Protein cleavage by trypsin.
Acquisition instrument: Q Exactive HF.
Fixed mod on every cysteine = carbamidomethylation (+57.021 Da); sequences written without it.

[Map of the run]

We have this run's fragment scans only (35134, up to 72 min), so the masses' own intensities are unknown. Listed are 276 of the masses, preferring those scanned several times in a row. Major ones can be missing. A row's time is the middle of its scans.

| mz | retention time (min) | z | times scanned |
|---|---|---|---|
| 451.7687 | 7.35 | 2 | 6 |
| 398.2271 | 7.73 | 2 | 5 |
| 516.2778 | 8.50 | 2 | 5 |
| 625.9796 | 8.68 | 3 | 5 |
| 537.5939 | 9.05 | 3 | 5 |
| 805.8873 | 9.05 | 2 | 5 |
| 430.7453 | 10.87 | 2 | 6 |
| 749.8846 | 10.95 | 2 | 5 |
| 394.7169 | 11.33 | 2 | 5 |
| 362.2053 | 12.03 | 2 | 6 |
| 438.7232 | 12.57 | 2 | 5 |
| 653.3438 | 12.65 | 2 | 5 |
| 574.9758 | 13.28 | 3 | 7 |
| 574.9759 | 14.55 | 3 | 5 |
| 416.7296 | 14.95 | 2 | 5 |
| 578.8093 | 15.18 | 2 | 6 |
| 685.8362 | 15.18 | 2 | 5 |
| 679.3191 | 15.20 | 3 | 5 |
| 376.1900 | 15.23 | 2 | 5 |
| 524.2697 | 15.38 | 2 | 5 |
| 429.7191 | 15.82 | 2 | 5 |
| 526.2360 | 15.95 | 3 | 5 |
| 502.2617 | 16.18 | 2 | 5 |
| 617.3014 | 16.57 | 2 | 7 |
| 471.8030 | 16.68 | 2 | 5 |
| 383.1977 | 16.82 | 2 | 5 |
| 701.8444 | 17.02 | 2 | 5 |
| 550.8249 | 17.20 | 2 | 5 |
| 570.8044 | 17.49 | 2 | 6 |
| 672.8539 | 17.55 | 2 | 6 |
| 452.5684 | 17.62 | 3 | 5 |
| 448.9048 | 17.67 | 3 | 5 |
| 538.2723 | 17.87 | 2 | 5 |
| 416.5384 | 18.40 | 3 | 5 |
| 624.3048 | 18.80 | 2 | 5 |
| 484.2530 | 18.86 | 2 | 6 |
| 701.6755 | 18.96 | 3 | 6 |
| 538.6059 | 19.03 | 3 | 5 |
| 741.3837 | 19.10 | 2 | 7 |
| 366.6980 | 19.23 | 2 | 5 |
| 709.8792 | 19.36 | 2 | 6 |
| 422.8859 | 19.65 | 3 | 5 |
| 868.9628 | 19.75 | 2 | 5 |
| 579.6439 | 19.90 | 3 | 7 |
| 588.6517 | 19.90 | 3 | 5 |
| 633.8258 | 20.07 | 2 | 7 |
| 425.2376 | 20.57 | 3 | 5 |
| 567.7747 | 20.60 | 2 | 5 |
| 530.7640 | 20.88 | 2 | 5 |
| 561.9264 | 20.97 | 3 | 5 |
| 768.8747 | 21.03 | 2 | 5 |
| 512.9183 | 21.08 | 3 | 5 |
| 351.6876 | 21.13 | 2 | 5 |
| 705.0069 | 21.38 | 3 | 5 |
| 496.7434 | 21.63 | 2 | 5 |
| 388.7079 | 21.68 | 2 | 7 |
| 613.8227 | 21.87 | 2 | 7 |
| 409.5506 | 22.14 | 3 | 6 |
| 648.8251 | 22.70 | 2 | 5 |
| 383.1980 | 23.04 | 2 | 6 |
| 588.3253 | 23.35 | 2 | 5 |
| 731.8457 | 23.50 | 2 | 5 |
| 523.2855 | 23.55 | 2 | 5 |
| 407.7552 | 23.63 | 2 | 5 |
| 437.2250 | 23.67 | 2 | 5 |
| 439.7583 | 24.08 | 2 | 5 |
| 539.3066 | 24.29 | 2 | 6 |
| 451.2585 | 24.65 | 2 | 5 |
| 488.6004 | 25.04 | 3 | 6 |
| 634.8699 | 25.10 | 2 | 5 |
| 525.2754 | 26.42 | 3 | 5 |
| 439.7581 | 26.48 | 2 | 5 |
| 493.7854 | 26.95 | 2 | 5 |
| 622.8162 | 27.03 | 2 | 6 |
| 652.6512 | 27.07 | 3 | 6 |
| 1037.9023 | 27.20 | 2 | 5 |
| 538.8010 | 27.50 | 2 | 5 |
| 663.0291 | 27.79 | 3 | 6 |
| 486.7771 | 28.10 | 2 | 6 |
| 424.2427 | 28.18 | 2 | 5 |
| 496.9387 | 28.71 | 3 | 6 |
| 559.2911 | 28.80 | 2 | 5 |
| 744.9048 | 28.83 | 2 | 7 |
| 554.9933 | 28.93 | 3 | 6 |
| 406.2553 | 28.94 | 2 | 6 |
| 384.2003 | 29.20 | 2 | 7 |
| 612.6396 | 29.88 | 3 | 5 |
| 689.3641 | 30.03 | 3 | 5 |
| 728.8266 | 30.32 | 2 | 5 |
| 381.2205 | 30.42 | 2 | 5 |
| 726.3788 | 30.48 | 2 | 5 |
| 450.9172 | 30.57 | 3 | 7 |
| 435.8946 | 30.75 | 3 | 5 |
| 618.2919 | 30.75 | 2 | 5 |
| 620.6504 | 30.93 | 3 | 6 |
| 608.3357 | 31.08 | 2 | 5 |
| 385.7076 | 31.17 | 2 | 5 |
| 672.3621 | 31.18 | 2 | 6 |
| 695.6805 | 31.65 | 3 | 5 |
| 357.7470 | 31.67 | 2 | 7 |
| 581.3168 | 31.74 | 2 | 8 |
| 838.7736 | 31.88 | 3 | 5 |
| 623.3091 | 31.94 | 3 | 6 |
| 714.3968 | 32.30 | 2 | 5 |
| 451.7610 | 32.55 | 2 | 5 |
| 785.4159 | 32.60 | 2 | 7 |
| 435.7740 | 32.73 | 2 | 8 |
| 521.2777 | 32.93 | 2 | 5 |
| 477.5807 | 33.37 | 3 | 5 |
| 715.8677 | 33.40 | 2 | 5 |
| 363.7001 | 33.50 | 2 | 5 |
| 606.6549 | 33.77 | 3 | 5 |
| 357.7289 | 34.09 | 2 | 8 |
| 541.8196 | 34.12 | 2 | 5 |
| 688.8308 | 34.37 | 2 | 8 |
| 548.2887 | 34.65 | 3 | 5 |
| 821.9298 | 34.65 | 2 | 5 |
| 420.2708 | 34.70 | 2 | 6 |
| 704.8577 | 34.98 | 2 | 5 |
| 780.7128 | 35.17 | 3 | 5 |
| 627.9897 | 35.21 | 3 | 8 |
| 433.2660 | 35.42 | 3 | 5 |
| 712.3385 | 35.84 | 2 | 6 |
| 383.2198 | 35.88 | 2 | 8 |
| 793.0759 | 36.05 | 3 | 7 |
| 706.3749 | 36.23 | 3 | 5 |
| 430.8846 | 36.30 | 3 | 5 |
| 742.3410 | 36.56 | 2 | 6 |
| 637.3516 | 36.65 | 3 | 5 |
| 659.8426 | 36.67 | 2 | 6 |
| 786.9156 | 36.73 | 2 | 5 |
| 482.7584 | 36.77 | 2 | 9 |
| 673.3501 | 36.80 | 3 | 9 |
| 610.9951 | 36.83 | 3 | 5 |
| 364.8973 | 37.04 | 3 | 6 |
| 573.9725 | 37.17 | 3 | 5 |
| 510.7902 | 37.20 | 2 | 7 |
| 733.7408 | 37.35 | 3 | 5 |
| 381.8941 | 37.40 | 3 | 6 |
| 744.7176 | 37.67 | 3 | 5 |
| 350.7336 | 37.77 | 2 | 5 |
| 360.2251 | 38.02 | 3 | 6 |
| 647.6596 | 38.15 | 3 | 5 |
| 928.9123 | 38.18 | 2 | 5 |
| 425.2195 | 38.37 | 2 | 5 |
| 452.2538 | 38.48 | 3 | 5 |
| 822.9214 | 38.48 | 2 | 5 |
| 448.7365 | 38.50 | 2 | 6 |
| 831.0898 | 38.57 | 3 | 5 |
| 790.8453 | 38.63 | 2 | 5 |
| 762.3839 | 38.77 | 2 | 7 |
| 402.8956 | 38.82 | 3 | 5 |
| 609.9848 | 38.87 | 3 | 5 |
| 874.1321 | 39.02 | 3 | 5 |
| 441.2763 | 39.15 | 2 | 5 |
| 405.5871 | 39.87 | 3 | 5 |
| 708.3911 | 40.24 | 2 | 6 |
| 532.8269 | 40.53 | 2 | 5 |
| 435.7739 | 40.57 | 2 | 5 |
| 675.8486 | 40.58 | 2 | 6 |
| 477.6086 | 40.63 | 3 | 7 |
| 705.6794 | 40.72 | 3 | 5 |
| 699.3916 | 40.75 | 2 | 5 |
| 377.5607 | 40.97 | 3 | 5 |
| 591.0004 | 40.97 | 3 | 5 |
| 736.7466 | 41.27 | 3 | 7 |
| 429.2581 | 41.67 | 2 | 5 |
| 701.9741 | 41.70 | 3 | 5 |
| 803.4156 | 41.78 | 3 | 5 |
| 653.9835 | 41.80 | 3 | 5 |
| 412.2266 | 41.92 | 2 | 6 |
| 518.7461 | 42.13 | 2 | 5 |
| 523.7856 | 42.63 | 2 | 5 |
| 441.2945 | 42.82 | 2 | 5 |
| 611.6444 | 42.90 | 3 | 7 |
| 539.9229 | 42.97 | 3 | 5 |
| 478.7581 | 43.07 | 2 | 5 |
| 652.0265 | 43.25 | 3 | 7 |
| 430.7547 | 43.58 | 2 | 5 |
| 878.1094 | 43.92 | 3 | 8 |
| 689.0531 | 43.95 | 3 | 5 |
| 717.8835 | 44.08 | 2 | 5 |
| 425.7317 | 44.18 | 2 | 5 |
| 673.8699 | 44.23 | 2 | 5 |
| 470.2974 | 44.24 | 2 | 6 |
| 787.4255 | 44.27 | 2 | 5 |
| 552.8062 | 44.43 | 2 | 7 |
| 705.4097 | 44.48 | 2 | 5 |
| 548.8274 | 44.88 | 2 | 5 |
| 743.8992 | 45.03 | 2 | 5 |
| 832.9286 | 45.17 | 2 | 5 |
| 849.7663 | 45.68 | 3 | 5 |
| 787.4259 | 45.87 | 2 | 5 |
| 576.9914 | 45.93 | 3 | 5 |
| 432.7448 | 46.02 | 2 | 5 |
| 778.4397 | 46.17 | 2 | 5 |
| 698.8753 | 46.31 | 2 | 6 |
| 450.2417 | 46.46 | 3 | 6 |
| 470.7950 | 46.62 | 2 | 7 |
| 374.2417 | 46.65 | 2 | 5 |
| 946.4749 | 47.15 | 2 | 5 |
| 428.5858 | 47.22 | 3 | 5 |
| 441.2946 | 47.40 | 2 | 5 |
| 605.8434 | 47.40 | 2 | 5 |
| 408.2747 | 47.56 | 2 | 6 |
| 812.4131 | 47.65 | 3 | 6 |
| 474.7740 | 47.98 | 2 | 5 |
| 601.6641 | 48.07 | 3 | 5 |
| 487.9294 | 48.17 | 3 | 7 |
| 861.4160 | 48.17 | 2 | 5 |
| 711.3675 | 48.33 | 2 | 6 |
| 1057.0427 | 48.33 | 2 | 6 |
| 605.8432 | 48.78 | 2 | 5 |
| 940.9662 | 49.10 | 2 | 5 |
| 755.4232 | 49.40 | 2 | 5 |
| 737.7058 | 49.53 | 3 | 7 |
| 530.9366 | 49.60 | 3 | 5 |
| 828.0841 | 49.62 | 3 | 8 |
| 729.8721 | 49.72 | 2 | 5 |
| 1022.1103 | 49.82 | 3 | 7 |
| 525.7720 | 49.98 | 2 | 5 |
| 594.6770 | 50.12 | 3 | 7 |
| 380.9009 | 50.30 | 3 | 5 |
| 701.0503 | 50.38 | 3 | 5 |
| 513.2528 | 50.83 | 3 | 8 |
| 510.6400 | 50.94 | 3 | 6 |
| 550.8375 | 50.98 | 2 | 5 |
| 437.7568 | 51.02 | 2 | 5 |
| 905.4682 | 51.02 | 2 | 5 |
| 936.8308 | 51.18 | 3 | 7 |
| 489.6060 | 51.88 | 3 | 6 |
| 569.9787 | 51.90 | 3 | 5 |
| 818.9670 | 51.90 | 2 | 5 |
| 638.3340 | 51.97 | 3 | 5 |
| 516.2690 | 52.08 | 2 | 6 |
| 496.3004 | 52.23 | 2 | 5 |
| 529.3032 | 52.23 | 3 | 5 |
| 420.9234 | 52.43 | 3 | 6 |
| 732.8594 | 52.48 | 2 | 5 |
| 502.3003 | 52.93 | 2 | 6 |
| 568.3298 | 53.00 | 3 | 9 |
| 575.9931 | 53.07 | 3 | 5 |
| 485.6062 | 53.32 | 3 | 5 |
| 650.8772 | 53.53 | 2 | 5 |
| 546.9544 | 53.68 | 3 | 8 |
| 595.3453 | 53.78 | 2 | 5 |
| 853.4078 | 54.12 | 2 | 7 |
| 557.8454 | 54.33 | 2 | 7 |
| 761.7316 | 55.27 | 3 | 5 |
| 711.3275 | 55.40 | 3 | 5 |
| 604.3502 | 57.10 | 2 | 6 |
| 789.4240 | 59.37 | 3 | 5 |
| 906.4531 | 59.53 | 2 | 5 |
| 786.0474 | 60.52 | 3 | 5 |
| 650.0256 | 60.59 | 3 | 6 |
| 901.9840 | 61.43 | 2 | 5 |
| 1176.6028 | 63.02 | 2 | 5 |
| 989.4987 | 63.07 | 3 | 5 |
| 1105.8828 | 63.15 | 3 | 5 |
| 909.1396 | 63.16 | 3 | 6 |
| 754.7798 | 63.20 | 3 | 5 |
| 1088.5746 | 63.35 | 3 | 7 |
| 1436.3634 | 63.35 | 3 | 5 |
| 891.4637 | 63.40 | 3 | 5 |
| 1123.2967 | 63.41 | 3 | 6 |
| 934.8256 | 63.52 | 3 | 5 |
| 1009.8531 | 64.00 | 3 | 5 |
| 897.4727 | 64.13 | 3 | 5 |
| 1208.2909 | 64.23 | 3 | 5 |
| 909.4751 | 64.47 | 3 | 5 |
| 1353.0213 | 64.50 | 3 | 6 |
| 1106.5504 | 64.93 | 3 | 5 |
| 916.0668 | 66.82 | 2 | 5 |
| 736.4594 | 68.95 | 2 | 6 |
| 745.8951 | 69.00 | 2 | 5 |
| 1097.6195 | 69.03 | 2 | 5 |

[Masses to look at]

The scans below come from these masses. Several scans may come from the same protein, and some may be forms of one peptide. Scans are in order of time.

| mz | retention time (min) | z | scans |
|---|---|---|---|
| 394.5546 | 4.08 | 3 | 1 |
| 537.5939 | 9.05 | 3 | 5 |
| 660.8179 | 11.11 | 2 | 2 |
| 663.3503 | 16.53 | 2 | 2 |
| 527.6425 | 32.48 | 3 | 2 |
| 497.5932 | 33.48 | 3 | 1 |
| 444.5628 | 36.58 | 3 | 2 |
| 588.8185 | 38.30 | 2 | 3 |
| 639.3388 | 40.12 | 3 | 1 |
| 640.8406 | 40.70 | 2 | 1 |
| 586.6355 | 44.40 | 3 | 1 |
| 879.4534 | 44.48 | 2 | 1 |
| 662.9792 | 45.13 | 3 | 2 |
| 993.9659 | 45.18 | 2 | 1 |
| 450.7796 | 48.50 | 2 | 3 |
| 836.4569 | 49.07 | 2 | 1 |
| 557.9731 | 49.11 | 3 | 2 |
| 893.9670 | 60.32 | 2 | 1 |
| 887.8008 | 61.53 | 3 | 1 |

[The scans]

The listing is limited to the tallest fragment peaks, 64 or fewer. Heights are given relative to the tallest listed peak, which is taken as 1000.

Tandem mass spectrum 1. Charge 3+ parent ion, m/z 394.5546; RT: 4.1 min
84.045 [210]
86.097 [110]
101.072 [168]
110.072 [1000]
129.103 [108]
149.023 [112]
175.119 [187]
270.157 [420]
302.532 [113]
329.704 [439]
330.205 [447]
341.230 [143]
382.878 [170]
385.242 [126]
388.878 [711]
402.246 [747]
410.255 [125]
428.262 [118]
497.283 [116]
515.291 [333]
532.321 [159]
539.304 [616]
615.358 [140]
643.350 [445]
Annotated peaks:
175.119,y(1)
402.246,y(3)
539.304,y(4)
270.157,y(4) 2+
341.230,b(3)
428.262,b(4)
515.291,b(5)
643.350,b(6)
410.255,b(4)-H2O
497.283,b(5)-H2O
615.358,a(6)
388.878,parent-NH3 3+
84.045,Imm-Q-NH3
86.097,Imm-L/I
101.072,Imm-Q
110.072,Imm-H
Peptide: RALSSQHQVR
Match confidence: secure

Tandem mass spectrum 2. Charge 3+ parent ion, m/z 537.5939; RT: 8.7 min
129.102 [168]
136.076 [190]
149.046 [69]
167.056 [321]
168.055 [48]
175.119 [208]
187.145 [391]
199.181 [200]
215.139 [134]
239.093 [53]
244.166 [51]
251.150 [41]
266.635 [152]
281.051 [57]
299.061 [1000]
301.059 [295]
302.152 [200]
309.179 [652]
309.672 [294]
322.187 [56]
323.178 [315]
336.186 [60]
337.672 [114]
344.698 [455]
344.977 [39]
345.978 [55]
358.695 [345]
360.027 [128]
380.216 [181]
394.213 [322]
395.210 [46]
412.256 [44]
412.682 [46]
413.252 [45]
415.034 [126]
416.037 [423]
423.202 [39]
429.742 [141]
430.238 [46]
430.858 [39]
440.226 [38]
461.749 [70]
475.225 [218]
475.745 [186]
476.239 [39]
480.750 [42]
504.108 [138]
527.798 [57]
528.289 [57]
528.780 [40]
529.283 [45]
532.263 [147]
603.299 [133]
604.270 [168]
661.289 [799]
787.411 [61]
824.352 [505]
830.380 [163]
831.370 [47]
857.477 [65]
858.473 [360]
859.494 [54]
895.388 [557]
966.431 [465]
Annotated peaks:
175.119,y(1)
475.225,y(4)
604.270,y(5)
661.289,y(6)
824.352,y(7)
412.682,y(7) 2+
895.388,y(8)
966.431,y(9)
395.210,b(3)
532.263,b(4)
266.635,b(4) 2+
323.178,b(5) 2+
358.695,b(6) 2+
787.411,b(7)
394.213,b(7) 2+
475.745,b(8) 2+
322.187,int HIA
136.076,Imm-Y
Peptide: HKEHIAAYGEGNER
Match confidence: secure

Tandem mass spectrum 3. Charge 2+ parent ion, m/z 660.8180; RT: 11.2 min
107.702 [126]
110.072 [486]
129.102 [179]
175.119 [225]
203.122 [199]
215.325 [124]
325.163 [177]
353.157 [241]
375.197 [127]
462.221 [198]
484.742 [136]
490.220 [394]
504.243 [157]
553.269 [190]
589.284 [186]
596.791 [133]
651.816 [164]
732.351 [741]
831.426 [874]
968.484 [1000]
Annotated peaks:
175.119,y(1)
375.197,y(3)
504.243,y(4)
732.351,y(6)
831.426,y(7)
968.484,y(8)
484.742,y(8) 2+
553.269,y(9) 2+
596.791,y(10) 2+
353.157,b(4)
490.220,b(5)
589.284,b(6)
325.163,a(4)
462.221,a(5)
651.816,parent-H2O 2+
110.072,Imm-H
Peptide: GASHHVLDEAER
Match confidence: secure

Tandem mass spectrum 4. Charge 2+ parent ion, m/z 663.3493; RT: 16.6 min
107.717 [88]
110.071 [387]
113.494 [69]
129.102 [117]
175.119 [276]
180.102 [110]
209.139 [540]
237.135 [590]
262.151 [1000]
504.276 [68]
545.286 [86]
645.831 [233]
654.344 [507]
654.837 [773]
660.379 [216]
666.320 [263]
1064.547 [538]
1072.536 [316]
Annotated peaks:
175.119,y(1)
262.151,y(2)
504.276,y(4)
660.379,y(5)
545.286,y(9) 2+
237.135,b(2)
666.320,b(6)
1064.547,b(9)
1072.536,y(9)-NH3
209.139,a(2)
654.344,parent-H2O 2+
654.837,parent-NH3 2+
110.071,Imm-H
Peptide: HVSNLDRLESR
Match confidence: secure

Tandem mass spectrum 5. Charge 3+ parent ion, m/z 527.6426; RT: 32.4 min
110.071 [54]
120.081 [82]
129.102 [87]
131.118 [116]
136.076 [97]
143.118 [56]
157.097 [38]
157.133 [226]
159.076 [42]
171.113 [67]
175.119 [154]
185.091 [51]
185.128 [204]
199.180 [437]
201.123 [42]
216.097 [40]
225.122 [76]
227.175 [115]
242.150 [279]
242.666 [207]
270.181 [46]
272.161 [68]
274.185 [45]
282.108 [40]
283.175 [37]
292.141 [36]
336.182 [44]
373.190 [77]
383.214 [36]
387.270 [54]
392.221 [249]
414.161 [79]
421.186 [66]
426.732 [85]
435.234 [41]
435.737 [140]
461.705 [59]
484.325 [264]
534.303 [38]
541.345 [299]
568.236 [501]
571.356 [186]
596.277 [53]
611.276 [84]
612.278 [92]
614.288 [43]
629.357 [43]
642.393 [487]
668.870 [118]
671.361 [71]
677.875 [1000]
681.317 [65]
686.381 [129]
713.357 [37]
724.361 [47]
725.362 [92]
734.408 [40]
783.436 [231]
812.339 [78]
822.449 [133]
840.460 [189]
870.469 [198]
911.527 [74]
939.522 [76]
Annotated peaks: -
Peptide: no confident match

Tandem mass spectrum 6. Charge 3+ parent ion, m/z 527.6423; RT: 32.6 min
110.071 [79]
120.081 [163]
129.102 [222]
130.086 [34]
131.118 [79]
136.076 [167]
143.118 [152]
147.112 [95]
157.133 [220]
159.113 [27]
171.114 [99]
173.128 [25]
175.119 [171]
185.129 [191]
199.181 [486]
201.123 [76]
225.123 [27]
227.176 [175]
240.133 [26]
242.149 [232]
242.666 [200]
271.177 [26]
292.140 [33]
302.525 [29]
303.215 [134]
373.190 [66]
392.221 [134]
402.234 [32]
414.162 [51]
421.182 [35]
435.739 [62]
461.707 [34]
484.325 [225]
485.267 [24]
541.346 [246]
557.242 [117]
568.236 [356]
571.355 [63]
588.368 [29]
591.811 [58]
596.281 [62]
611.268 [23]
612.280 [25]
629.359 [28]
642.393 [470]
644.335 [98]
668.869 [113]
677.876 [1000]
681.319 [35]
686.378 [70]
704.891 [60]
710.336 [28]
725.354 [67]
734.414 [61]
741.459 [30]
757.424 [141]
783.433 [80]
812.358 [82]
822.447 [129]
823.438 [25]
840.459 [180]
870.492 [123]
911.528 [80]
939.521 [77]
Annotated peaks:
484.325,y(4)
242.666,y(4) 2+
541.346,y(5)
271.177,y(5) 2+
642.393,y(6)
741.459,y(7)
677.876,y(13) 2+
734.414,y(14) 2+
227.176,b(2)
840.459,b(8)
939.521,b(9)
668.869,y(13)-H2O 2+
822.447,b(8)-H2O
823.438,b(8)-NH3
199.181,a(2)
911.528,a(9)
173.128,int VT-CO
201.123,int VT
Peptide: LLPRGESSVTGPVVR(+14.02)
Match confidence: outside chance

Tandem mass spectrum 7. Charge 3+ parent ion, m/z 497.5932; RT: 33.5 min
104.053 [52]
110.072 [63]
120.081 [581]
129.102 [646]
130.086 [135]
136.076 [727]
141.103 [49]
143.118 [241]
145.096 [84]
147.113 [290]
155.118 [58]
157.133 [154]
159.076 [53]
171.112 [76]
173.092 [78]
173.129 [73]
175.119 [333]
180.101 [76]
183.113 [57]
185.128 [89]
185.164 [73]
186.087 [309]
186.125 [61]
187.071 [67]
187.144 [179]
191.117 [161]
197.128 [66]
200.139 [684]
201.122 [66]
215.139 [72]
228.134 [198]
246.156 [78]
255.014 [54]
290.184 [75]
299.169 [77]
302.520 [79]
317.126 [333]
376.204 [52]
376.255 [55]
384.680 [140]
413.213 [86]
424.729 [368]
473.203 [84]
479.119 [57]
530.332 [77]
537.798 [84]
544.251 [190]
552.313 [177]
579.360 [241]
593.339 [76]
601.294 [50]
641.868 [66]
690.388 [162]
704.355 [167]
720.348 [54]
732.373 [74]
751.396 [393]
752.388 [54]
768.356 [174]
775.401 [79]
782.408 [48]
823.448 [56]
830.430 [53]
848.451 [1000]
Annotated peaks:
147.113,y(1)
376.255,y(3)
751.396,y(6)
376.204,y(6) 2+
848.451,y(7)
424.729,y(7) 2+
228.134,b(2)
299.169,b(3)
413.213,b(4)
544.251,b(5)
129.102,y(1)-H2O
130.086,y(1)-NH3
200.139,a(2)
157.133,int IA-CO
185.128,int IA
186.087,int AN
197.128,int VP
317.126,int ANM
473.203,int PPYD
601.294,int PPYDK
104.053,Imm-M
136.076,Imm-Y
Peptide: NIANMVPPYDKTK
Match confidence: secure

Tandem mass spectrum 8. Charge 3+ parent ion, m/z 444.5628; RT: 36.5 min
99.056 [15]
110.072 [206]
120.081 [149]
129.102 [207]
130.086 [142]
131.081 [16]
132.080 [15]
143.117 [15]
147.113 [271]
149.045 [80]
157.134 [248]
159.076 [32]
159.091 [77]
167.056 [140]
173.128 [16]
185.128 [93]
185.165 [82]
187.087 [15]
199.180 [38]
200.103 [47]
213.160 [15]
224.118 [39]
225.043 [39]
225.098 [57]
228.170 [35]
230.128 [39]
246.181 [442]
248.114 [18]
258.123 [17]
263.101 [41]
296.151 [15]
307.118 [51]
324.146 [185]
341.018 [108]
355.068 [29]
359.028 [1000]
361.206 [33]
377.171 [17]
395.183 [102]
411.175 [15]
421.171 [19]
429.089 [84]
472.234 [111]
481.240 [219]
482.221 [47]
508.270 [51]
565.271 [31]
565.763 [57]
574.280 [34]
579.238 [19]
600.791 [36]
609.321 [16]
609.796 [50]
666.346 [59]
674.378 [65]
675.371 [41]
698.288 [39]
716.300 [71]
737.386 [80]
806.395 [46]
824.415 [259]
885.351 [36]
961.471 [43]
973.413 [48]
Annotated peaks:
147.113,y(1)
246.181,y(2)
361.206,y(3)
609.321,y(5)
737.386,y(7)
961.471,y(9)
481.240,y(9) 2+
574.280,y(10) 2+
609.796,y(11) 2+
185.128,b(2)
508.270,b(4)
666.346,b(6)
824.415,b(8)
129.102,y(1)-H2O
130.086,y(1)-NH3
228.170,y(2)-H2O
472.234,y(9)-H2O 2+
565.271,y(10)-H2O 2+
565.763,y(10)-NH3 2+
600.791,y(11)-H2O 2+
806.395,b(8)-H2O
157.134,a(2)
131.081,int SA-CO
159.076,int SA
225.098,int HS
230.128,int AW-CO
258.123,int AW
263.101,int FD
296.151,int WH-CO
324.146,int WH
395.183,int AWH
411.175,int WHS
421.171,int GTFD
110.072,Imm-H
120.081,Imm-F
159.091,Imm-W
Peptide: LAWHSAGTFDVK
Match confidence: secure

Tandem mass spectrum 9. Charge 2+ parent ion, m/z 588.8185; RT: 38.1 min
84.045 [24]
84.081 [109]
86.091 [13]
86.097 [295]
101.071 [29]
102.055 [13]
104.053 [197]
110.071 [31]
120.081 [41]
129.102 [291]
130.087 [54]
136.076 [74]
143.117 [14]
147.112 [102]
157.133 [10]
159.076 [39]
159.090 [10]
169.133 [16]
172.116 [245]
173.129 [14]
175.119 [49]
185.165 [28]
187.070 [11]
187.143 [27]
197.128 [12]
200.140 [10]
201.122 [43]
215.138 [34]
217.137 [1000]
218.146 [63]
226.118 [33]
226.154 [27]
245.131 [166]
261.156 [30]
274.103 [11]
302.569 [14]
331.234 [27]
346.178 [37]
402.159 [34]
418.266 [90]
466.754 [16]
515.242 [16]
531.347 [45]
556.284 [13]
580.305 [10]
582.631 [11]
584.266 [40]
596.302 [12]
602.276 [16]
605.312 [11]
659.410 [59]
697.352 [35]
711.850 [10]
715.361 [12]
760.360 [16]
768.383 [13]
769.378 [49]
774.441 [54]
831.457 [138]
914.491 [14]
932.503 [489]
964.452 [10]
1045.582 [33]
Annotated peaks:
147.112,y(1)
218.146,y(2)
331.234,y(3)
659.410,y(6)
774.441,y(7)
831.457,y(8)
932.503,y(9)
466.754,y(9) 2+
1045.582,y(10)
245.131,b(2)
346.178,b(3)
129.102,y(1)-H2O
130.087,y(1)-NH3
200.140,y(2)-H2O
201.122,y(2)-NH3
914.491,y(9)-H2O
217.137,a(2)
580.305,parent-NH3 2+
159.076,int TG
187.143,int IT-CO
197.128,int IT-H2O
215.138,int IT
274.103,int TGD
84.081,Imm-K-NH3
86.097,Imm-L/I
104.053,Imm-M
Peptide: MITGDNLTIAK
Match confidence: secure

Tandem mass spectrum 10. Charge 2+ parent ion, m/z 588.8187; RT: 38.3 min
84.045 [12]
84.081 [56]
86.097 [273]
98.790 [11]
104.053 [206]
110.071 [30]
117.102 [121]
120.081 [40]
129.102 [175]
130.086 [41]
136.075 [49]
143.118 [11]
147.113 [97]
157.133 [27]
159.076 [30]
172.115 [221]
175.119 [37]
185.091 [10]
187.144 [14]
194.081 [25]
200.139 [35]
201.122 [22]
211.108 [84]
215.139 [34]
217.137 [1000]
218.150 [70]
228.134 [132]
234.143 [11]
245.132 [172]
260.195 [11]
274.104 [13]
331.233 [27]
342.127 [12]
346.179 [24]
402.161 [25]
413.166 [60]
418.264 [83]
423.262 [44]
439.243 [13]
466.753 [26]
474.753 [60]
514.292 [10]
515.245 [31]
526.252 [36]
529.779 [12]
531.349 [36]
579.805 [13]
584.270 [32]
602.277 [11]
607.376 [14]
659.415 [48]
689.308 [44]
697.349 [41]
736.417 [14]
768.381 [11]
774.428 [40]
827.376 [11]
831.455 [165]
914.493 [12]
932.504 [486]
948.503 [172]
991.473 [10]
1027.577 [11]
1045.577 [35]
Same precursor as scan 9 and at about the same time. Recurring here: scan 9's b(3), y(1), y(2), y(3), y(7), y(8), y(9) and y(9) 2+.
Annotated peaks:
147.113,y(1)
218.150,y(2)
331.233,y(3)
774.428,y(7)
831.455,y(8)
932.504,y(9)
466.753,y(9) 2+
245.132,b(2)
346.179,b(3)
129.102,y(1)-H2O
130.086,y(1)-NH3
200.139,y(2)-H2O
201.122,y(2)-NH3
914.493,y(9)-H2O
1027.577,y(10)-H2O
514.292,y(10)-H2O 2+
217.137,a(2)
159.076,int TG
187.144,int IT-CO
215.139,int IT
228.134,int NL
274.104,int TGD
84.081,Imm-K-NH3
86.097,Imm-L/I
104.053,Imm-M
Peptide: MITGDNLTIAK
Match confidence: secure

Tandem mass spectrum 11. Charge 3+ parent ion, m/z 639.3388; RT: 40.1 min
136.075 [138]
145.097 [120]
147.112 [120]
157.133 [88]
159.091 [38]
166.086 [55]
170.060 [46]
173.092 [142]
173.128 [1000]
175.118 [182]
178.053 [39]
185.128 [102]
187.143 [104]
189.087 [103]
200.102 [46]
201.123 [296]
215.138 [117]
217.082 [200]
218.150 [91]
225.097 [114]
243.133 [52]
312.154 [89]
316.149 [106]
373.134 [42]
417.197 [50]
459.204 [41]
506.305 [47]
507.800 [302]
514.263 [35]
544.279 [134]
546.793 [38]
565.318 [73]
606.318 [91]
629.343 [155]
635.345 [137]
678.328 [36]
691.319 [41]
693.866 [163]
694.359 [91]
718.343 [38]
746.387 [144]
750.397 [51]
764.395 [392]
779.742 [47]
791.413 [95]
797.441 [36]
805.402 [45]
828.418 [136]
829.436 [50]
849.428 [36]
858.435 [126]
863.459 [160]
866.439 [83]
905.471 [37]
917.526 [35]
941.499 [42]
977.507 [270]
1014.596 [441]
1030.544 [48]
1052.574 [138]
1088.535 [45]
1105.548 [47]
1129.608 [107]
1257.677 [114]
Annotated peaks:
147.112,y(1)
917.526,y(9)
1014.596,y(10)
507.800,y(10) 2+
1129.608,y(11)
565.318,y(11) 2+
1257.677,y(13)
629.343,y(13) 2+
693.866,y(14) 2+
750.397,y(15) 2+
858.435,y(17) 2+
201.123,b(2)
316.149,b(3)
417.197,b(4)
849.428,y(17)-H2O 2+
173.128,a(2)
157.133,int LA-CO
185.128,int LA
187.143,int TL-CO
189.087,int DT-CO
215.138,int TL
217.082,int DT
243.133,int LE
373.134,int EGAD
459.204,int DTLE
Peptide: TVDTLEGADPSSLANK(+14.02)VGK
Match confidence: uncertain
Other candidates: TVDTLEGADPSSLANKVGK(+14.02) - outside chance
The fragments leave the site open.

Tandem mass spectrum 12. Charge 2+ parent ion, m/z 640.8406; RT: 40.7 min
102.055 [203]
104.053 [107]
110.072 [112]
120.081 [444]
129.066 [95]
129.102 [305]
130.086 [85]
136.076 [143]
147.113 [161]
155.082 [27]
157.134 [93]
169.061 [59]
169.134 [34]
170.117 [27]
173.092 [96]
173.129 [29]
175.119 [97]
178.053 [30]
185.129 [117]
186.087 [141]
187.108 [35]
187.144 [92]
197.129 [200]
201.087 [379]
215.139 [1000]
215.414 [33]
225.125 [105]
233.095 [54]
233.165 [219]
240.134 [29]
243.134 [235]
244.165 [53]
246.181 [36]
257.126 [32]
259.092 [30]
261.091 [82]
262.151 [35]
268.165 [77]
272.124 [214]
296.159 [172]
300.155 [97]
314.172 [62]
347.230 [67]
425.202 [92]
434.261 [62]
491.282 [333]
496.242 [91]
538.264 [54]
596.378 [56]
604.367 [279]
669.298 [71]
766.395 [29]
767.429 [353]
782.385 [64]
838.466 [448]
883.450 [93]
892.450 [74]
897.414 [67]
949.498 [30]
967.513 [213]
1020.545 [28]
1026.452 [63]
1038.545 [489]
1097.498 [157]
Annotated peaks:
147.113,y(1)
347.230,y(3)
434.261,y(4)
491.282,y(5)
604.367,y(6)
767.429,y(7)
838.466,y(8)
967.513,y(9)
1038.545,y(10)
243.134,b(2)
314.172,b(3)
129.102,y(1)-H2O
130.086,y(1)-NH3
949.498,y(9)-H2O
1020.545,y(10)-H2O
225.125,b(2)-H2O
296.159,b(3)-H2O
425.202,b(4)-H2O
496.242,b(5)-H2O
102.055,a(1)
215.139,a(2)
157.134,int IA-CO
173.092,int AE-CO
185.129,int IA
201.087,int AE
272.124,int AEA
136.076,Imm-Y
Peptide: EIAEAYLGSSIK
Match confidence: secure
Likely also present: GQAEDLMFESR, 2+, precursor 641.79. Ions: y(1) 175.119, b(2) 186.087, b(3) 257.126, y(2) 262.151, y(4) 538.264, y(5) 669.298, y(6) 782.385, y(7) 897.414, y(8) 1026.452, y(9) 1097.498

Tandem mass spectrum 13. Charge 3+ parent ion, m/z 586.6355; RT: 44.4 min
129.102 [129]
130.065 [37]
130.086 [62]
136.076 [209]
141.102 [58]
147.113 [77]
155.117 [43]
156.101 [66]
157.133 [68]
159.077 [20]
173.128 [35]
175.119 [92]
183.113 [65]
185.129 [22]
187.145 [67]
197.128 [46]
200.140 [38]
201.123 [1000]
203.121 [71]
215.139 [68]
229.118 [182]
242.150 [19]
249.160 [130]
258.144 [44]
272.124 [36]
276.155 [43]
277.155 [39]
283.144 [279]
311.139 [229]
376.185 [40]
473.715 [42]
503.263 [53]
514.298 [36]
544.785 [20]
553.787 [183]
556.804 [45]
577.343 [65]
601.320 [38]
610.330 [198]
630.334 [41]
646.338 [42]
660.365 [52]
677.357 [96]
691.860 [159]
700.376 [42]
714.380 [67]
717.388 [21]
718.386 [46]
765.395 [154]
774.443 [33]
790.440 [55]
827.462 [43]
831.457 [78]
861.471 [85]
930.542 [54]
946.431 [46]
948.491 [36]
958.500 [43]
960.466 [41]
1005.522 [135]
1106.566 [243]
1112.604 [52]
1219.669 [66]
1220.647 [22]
Annotated peaks:
147.113,y(1)
276.155,y(2)
646.338,y(5)
861.471,y(7)
948.491,y(8)
1005.522,y(9)
503.263,y(9) 2+
1106.566,y(10)
553.787,y(10) 2+
610.330,y(11) 2+
691.860,y(12) 2+
765.395,y(13) 2+
229.118,b(2)
376.185,b(3)
129.102,y(1)-H2O
130.086,y(1)-NH3
258.144,y(2)-H2O
544.785,y(10)-H2O 2+
601.320,y(11)-H2O 2+
201.123,a(2)
159.077,int TG
187.145,int IT-CO
197.128,int IT-H2O
215.139,int IT
242.150,int QL
249.160,int YI-CO
277.155,int YI
283.144,int FY-CO
311.139,int FY
136.076,Imm-Y
Peptide: DIFYITGSSKEQLEK
Match confidence: secure

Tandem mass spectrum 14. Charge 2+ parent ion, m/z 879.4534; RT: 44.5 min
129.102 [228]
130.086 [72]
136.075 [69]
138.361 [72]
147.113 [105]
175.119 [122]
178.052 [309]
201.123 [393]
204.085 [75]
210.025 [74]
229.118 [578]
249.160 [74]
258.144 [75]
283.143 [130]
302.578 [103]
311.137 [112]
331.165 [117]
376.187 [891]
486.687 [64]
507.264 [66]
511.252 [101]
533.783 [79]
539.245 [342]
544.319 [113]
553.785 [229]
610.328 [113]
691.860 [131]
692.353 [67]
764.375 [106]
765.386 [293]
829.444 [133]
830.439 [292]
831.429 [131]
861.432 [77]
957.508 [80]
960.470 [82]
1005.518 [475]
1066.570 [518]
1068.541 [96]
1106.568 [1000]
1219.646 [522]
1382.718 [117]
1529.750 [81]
The same neutral mass as scan 13, at another charge and at about the same time. Recurring here: that scan's b(3), y(1), y(9), y(10), y(10) 2+, y(11) 2+, y(12) 2+ and y(13) 2+.
Annotated peaks:
147.113,y(1)
1005.518,y(9)
1106.568,y(10)
553.785,y(10) 2+
1219.646,y(11)
610.328,y(11) 2+
1382.718,y(12)
691.860,y(12) 2+
765.386,y(13) 2+
229.118,b(2)
376.187,b(3)
539.245,b(4)
129.102,y(1)-H2O
130.086,y(1)-NH3
258.144,y(2)-H2O
201.123,a(2)
511.252,a(4)
283.143,int FY-CO
311.137,int FY
136.075,Imm-Y
Peptide: DIFYITGSSKEQLEK
Match confidence: probable

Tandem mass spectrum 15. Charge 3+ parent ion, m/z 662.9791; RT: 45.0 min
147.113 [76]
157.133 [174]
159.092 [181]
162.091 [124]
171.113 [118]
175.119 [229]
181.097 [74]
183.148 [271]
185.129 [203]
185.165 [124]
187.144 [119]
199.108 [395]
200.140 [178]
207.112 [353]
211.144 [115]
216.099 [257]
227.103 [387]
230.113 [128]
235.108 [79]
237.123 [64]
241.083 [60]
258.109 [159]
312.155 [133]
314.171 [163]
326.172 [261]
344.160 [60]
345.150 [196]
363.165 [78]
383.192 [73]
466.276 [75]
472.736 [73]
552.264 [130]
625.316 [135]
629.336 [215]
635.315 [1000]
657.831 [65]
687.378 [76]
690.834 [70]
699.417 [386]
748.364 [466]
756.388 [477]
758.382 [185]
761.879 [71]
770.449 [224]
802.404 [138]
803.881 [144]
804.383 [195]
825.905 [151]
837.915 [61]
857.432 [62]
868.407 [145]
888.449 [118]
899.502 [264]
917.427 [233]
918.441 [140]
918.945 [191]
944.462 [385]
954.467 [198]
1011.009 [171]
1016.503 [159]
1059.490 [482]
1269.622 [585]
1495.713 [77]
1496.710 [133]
Annotated peaks: -
Peptide: no confident match

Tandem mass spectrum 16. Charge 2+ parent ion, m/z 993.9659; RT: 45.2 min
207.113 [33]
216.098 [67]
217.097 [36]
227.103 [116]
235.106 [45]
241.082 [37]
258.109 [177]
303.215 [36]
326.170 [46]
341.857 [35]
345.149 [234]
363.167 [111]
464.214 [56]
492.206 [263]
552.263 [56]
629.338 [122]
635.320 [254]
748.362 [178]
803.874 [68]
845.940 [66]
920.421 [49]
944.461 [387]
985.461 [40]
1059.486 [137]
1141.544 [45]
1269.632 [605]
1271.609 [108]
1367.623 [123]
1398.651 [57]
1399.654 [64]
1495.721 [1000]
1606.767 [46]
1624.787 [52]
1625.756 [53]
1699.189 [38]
Annotated peaks: -
Peptide: no reliable match

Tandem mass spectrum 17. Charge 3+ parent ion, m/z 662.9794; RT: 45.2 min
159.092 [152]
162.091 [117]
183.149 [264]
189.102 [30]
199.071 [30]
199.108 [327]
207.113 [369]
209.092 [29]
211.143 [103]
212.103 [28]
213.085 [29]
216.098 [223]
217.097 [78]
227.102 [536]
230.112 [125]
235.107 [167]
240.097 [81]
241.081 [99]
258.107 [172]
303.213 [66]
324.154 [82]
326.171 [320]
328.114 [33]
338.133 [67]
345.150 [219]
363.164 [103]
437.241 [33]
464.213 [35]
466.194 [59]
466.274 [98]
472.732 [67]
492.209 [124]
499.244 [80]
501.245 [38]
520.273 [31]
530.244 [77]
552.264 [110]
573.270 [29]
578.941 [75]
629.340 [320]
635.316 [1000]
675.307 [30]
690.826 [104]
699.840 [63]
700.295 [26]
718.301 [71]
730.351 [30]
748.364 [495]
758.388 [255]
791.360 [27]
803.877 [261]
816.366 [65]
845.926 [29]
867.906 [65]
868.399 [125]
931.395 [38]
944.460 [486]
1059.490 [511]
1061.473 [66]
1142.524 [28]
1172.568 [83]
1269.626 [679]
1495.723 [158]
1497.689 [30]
Annotated peaks: -
Peptide: unassigned

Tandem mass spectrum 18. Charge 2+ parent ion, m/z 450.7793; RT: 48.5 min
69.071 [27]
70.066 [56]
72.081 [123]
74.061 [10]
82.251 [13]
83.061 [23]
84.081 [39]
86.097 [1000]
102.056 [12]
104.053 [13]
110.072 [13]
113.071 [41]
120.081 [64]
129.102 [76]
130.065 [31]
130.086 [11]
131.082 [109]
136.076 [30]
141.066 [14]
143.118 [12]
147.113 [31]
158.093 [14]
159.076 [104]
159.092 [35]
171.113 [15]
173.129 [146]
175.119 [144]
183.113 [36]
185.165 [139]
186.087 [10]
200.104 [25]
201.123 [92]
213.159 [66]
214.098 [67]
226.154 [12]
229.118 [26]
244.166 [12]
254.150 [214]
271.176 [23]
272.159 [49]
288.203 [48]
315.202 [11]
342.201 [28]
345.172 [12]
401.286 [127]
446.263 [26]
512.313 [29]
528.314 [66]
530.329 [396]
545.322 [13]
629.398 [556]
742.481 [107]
Annotated peaks:
175.119,y(1)
288.203,y(2)
401.286,y(3)
530.329,y(4)
629.398,y(5)
315.202,y(5) 2+
201.123,b(2)
272.159,b(3)
158.093,y(1)-NH3
271.176,y(2)-NH3
512.313,y(4)-H2O
183.113,b(2)-H2O
254.150,b(3)-H2O
74.061,a(1)
173.129,a(2)
244.166,a(3)
143.118,int VA-CO
171.113,int VA
229.118,int VE
342.201,int VEI
72.081,Imm-V
86.097,Imm-L/I
102.056,Imm-E
Peptide: TVAVEIIR
Match confidence: secure

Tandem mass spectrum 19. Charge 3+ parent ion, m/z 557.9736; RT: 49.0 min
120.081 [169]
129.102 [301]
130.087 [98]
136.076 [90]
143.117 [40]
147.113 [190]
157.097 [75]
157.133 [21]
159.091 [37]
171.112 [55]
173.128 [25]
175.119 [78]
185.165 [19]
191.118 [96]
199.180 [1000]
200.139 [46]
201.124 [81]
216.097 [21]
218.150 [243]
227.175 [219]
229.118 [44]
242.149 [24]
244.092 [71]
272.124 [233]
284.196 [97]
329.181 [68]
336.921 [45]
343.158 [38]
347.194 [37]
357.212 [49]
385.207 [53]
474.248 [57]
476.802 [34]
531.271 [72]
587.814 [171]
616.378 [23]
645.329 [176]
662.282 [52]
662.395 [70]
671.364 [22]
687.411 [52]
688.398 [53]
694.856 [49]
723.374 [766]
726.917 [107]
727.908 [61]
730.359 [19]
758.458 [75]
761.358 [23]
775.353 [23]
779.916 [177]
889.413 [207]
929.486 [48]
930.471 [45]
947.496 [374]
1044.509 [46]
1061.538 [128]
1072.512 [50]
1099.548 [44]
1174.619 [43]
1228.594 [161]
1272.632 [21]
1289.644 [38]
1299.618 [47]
Annotated peaks:
147.113,y(1)
218.150,y(2)
347.194,y(3)
947.496,y(8)
474.248,y(8) 2+
1061.538,y(9)
531.271,y(9) 2+
1174.619,y(10)
587.814,y(10) 2+
1289.644,y(11)
645.329,y(11) 2+
694.856,y(12) 2+
723.374,y(13) 2+
779.916,y(14) 2+
227.175,b(2)
284.196,b(3)
129.102,y(1)-H2O
130.087,y(1)-NH3
200.139,y(2)-H2O
201.124,y(2)-NH3
329.181,y(3)-H2O
929.486,y(8)-H2O
930.471,y(8)-NH3
1044.509,y(9)-NH3
1272.632,y(11)-NH3
199.180,a(2)
143.117,int IG-CO
157.097,int GV
171.112,int IG
229.118,int DL
272.124,int GVD
385.207,int IGVD
120.081,Imm-F
Peptide: IIGVDLNPARFEEAK
Match confidence: secure

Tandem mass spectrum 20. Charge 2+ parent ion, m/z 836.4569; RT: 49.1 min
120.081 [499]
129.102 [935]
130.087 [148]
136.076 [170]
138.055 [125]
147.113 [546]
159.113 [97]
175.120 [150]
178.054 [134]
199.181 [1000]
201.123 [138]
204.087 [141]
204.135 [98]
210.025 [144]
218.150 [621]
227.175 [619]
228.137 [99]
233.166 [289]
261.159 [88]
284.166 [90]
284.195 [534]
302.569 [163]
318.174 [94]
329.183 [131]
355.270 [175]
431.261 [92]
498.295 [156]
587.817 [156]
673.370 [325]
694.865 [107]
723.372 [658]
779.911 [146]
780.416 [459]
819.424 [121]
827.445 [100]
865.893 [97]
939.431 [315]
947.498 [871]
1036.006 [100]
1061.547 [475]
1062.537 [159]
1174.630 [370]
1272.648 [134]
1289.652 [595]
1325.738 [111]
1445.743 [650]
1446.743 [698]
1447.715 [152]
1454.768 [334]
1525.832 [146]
Same neutral mass as scan 19, at another charge and at about the same time. Recurring here: that scan's y(8), y(9), y(10), y(10) 2+, y(11), y(12) 2+, y(13) 2+ and y(14) 2+.
Annotated peaks:
147.113,y(1)
218.150,y(2)
947.498,y(8)
1061.547,y(9)
1174.630,y(10)
587.817,y(10) 2+
1289.652,y(11)
694.865,y(12) 2+
1445.743,y(13)
723.372,y(13) 2+
779.911,y(14) 2+
227.175,b(2)
284.195,b(3)
498.295,b(5)
1325.738,b(12)
1454.768,b(13)
129.102,y(1)-H2O
130.087,y(1)-NH3
201.123,y(2)-NH3
329.183,y(3)-H2O
199.181,a(2)
827.445,parent-H2O 2+
228.137,int LN
120.081,Imm-F
1446.743,y(13) iso1
Peptide: IIGVDLNPARFEEAK
Match confidence: secure

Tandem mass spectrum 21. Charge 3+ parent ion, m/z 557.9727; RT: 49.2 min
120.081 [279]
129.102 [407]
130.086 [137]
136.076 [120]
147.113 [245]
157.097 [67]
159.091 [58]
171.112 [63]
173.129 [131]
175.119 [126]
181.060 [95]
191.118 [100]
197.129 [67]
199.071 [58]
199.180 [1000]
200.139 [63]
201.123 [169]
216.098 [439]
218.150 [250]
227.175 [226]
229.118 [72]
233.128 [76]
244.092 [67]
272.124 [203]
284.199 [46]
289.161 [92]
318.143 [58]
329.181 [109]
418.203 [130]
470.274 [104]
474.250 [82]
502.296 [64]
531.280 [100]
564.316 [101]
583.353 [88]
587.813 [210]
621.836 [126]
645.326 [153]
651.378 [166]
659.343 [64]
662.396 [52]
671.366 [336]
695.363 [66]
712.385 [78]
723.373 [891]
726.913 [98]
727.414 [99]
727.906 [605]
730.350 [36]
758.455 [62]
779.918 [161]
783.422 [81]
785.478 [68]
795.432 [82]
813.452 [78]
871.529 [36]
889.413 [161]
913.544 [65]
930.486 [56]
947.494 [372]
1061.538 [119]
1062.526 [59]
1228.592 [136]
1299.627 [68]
Same precursor as scan 19 and at about the same time. The peaks in common include scan 19's y(2), y(8), y(8) 2+, y(9), y(10) 2+, y(11) 2+, y(13) 2+ and y(14) 2+.
Annotated peaks:
147.113,y(1)
218.150,y(2)
947.494,y(8)
474.250,y(8) 2+
1061.538,y(9)
587.813,y(10) 2+
645.326,y(11) 2+
723.373,y(13) 2+
779.918,y(14) 2+
227.175,b(2)
284.199,b(3)
129.102,y(1)-H2O
130.086,y(1)-NH3
200.139,y(2)-H2O
201.123,y(2)-NH3
329.181,y(3)-H2O
199.180,a(2)
157.097,int GV
171.112,int IG
229.118,int DL
272.124,int GVD
730.350,int PARFEE
120.081,Imm-F
Peptide: IIGVDLNPARFEEAK
Match confidence: secure

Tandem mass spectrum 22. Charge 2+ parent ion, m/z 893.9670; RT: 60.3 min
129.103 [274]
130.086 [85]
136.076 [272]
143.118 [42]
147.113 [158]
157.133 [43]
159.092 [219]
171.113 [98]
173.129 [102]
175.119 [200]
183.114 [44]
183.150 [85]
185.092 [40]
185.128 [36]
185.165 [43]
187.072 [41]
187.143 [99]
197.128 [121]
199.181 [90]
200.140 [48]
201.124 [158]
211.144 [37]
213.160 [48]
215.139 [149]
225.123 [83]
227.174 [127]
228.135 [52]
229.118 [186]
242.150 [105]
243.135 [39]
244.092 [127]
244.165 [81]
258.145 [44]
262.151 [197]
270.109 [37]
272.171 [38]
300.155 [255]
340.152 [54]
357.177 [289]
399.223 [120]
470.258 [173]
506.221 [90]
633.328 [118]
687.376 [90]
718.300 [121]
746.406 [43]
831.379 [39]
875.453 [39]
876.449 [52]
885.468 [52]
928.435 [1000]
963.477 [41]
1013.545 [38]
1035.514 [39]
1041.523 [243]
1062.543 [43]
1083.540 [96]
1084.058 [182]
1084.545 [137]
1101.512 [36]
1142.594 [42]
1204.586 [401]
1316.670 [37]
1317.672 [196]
Annotated peaks:
175.119,y(1)
262.151,y(2)
506.221,y(4)
718.300,y(6)
831.379,y(7)
928.435,y(8)
1041.523,y(9)
1204.586,y(10)
1317.672,y(11)
229.118,b(2)
357.177,b(3)
470.258,b(4)
746.406,b(6)
340.152,b(3)-NH3
201.124,a(2)
183.150,int IP-CO
199.181,int LI-CO
211.144,int IP
227.174,int LI
242.150,int QL
244.092,int DQ
136.076,Imm-Y
Peptide: LDQLIYIPLPDEDSR
Match confidence: secure

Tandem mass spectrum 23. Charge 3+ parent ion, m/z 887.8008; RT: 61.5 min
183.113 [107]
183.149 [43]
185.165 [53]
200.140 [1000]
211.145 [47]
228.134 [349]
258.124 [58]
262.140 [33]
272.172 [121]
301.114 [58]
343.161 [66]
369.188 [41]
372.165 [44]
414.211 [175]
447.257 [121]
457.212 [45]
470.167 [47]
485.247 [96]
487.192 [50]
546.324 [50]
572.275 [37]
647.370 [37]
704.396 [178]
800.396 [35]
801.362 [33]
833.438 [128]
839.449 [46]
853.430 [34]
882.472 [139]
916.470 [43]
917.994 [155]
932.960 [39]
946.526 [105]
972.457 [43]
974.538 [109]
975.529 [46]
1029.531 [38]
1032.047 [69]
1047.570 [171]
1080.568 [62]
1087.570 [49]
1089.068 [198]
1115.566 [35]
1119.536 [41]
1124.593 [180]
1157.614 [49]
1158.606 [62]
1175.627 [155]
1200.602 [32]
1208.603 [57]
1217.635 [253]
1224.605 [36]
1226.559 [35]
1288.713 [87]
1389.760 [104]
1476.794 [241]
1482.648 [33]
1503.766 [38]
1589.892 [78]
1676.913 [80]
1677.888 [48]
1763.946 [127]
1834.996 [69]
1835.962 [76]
Annotated peaks:
262.140,y(2)
447.257,y(4)
546.324,y(5)
974.538,y(19) 2+
1032.047,y(20) 2+
1089.068,y(21) 2+
1124.593,y(22) 2+
1217.635,y(23) 2+
228.134,b(2)
414.211,b(3)
485.247,b(4)
1080.568,y(21)-NH3 2+
200.140,a(2)
258.124,int WA
301.114,int AND
372.165,int WAN
487.192,int WAND
Peptide: NIWANDFAASLSTLQALEGIVGKDK
Match confidence: probable

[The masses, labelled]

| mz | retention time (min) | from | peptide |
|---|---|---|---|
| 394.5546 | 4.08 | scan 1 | RALSSQHQVR |
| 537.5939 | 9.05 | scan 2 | HKEHIAAYGEGNER |
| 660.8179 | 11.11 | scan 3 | GASHHVLDEAER |
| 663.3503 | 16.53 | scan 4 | HVSNLDRLESR |
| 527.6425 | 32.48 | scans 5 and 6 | LLPRGESSVTGPVVR(+14.02) (only a guess) |
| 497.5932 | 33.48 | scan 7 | NIANMVPPYDKTK |
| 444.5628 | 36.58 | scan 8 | LAWHSAGTFDVK |
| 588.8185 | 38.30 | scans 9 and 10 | MITGDNLTIAK |
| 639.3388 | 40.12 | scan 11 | TVDTLEGADPSSLANK(+14.02)VGK (uncertain) |
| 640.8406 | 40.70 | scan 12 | EIAEAYLGSSIK |
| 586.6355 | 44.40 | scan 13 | DIFYITGSSKEQLEK |
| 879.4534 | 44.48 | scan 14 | DIFYITGSSKEQLEK |
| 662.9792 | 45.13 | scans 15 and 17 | unknown |
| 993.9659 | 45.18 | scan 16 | unknown |
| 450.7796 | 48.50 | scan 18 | TVAVEIIR |
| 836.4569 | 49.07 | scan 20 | IIGVDLNPARFEEAK |
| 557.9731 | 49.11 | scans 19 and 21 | IIGVDLNPARFEEAK |
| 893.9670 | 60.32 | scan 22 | LDQLIYIPLPDEDSR |
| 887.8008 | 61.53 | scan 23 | NIWANDFAASLSTLQALEGIVGKDK |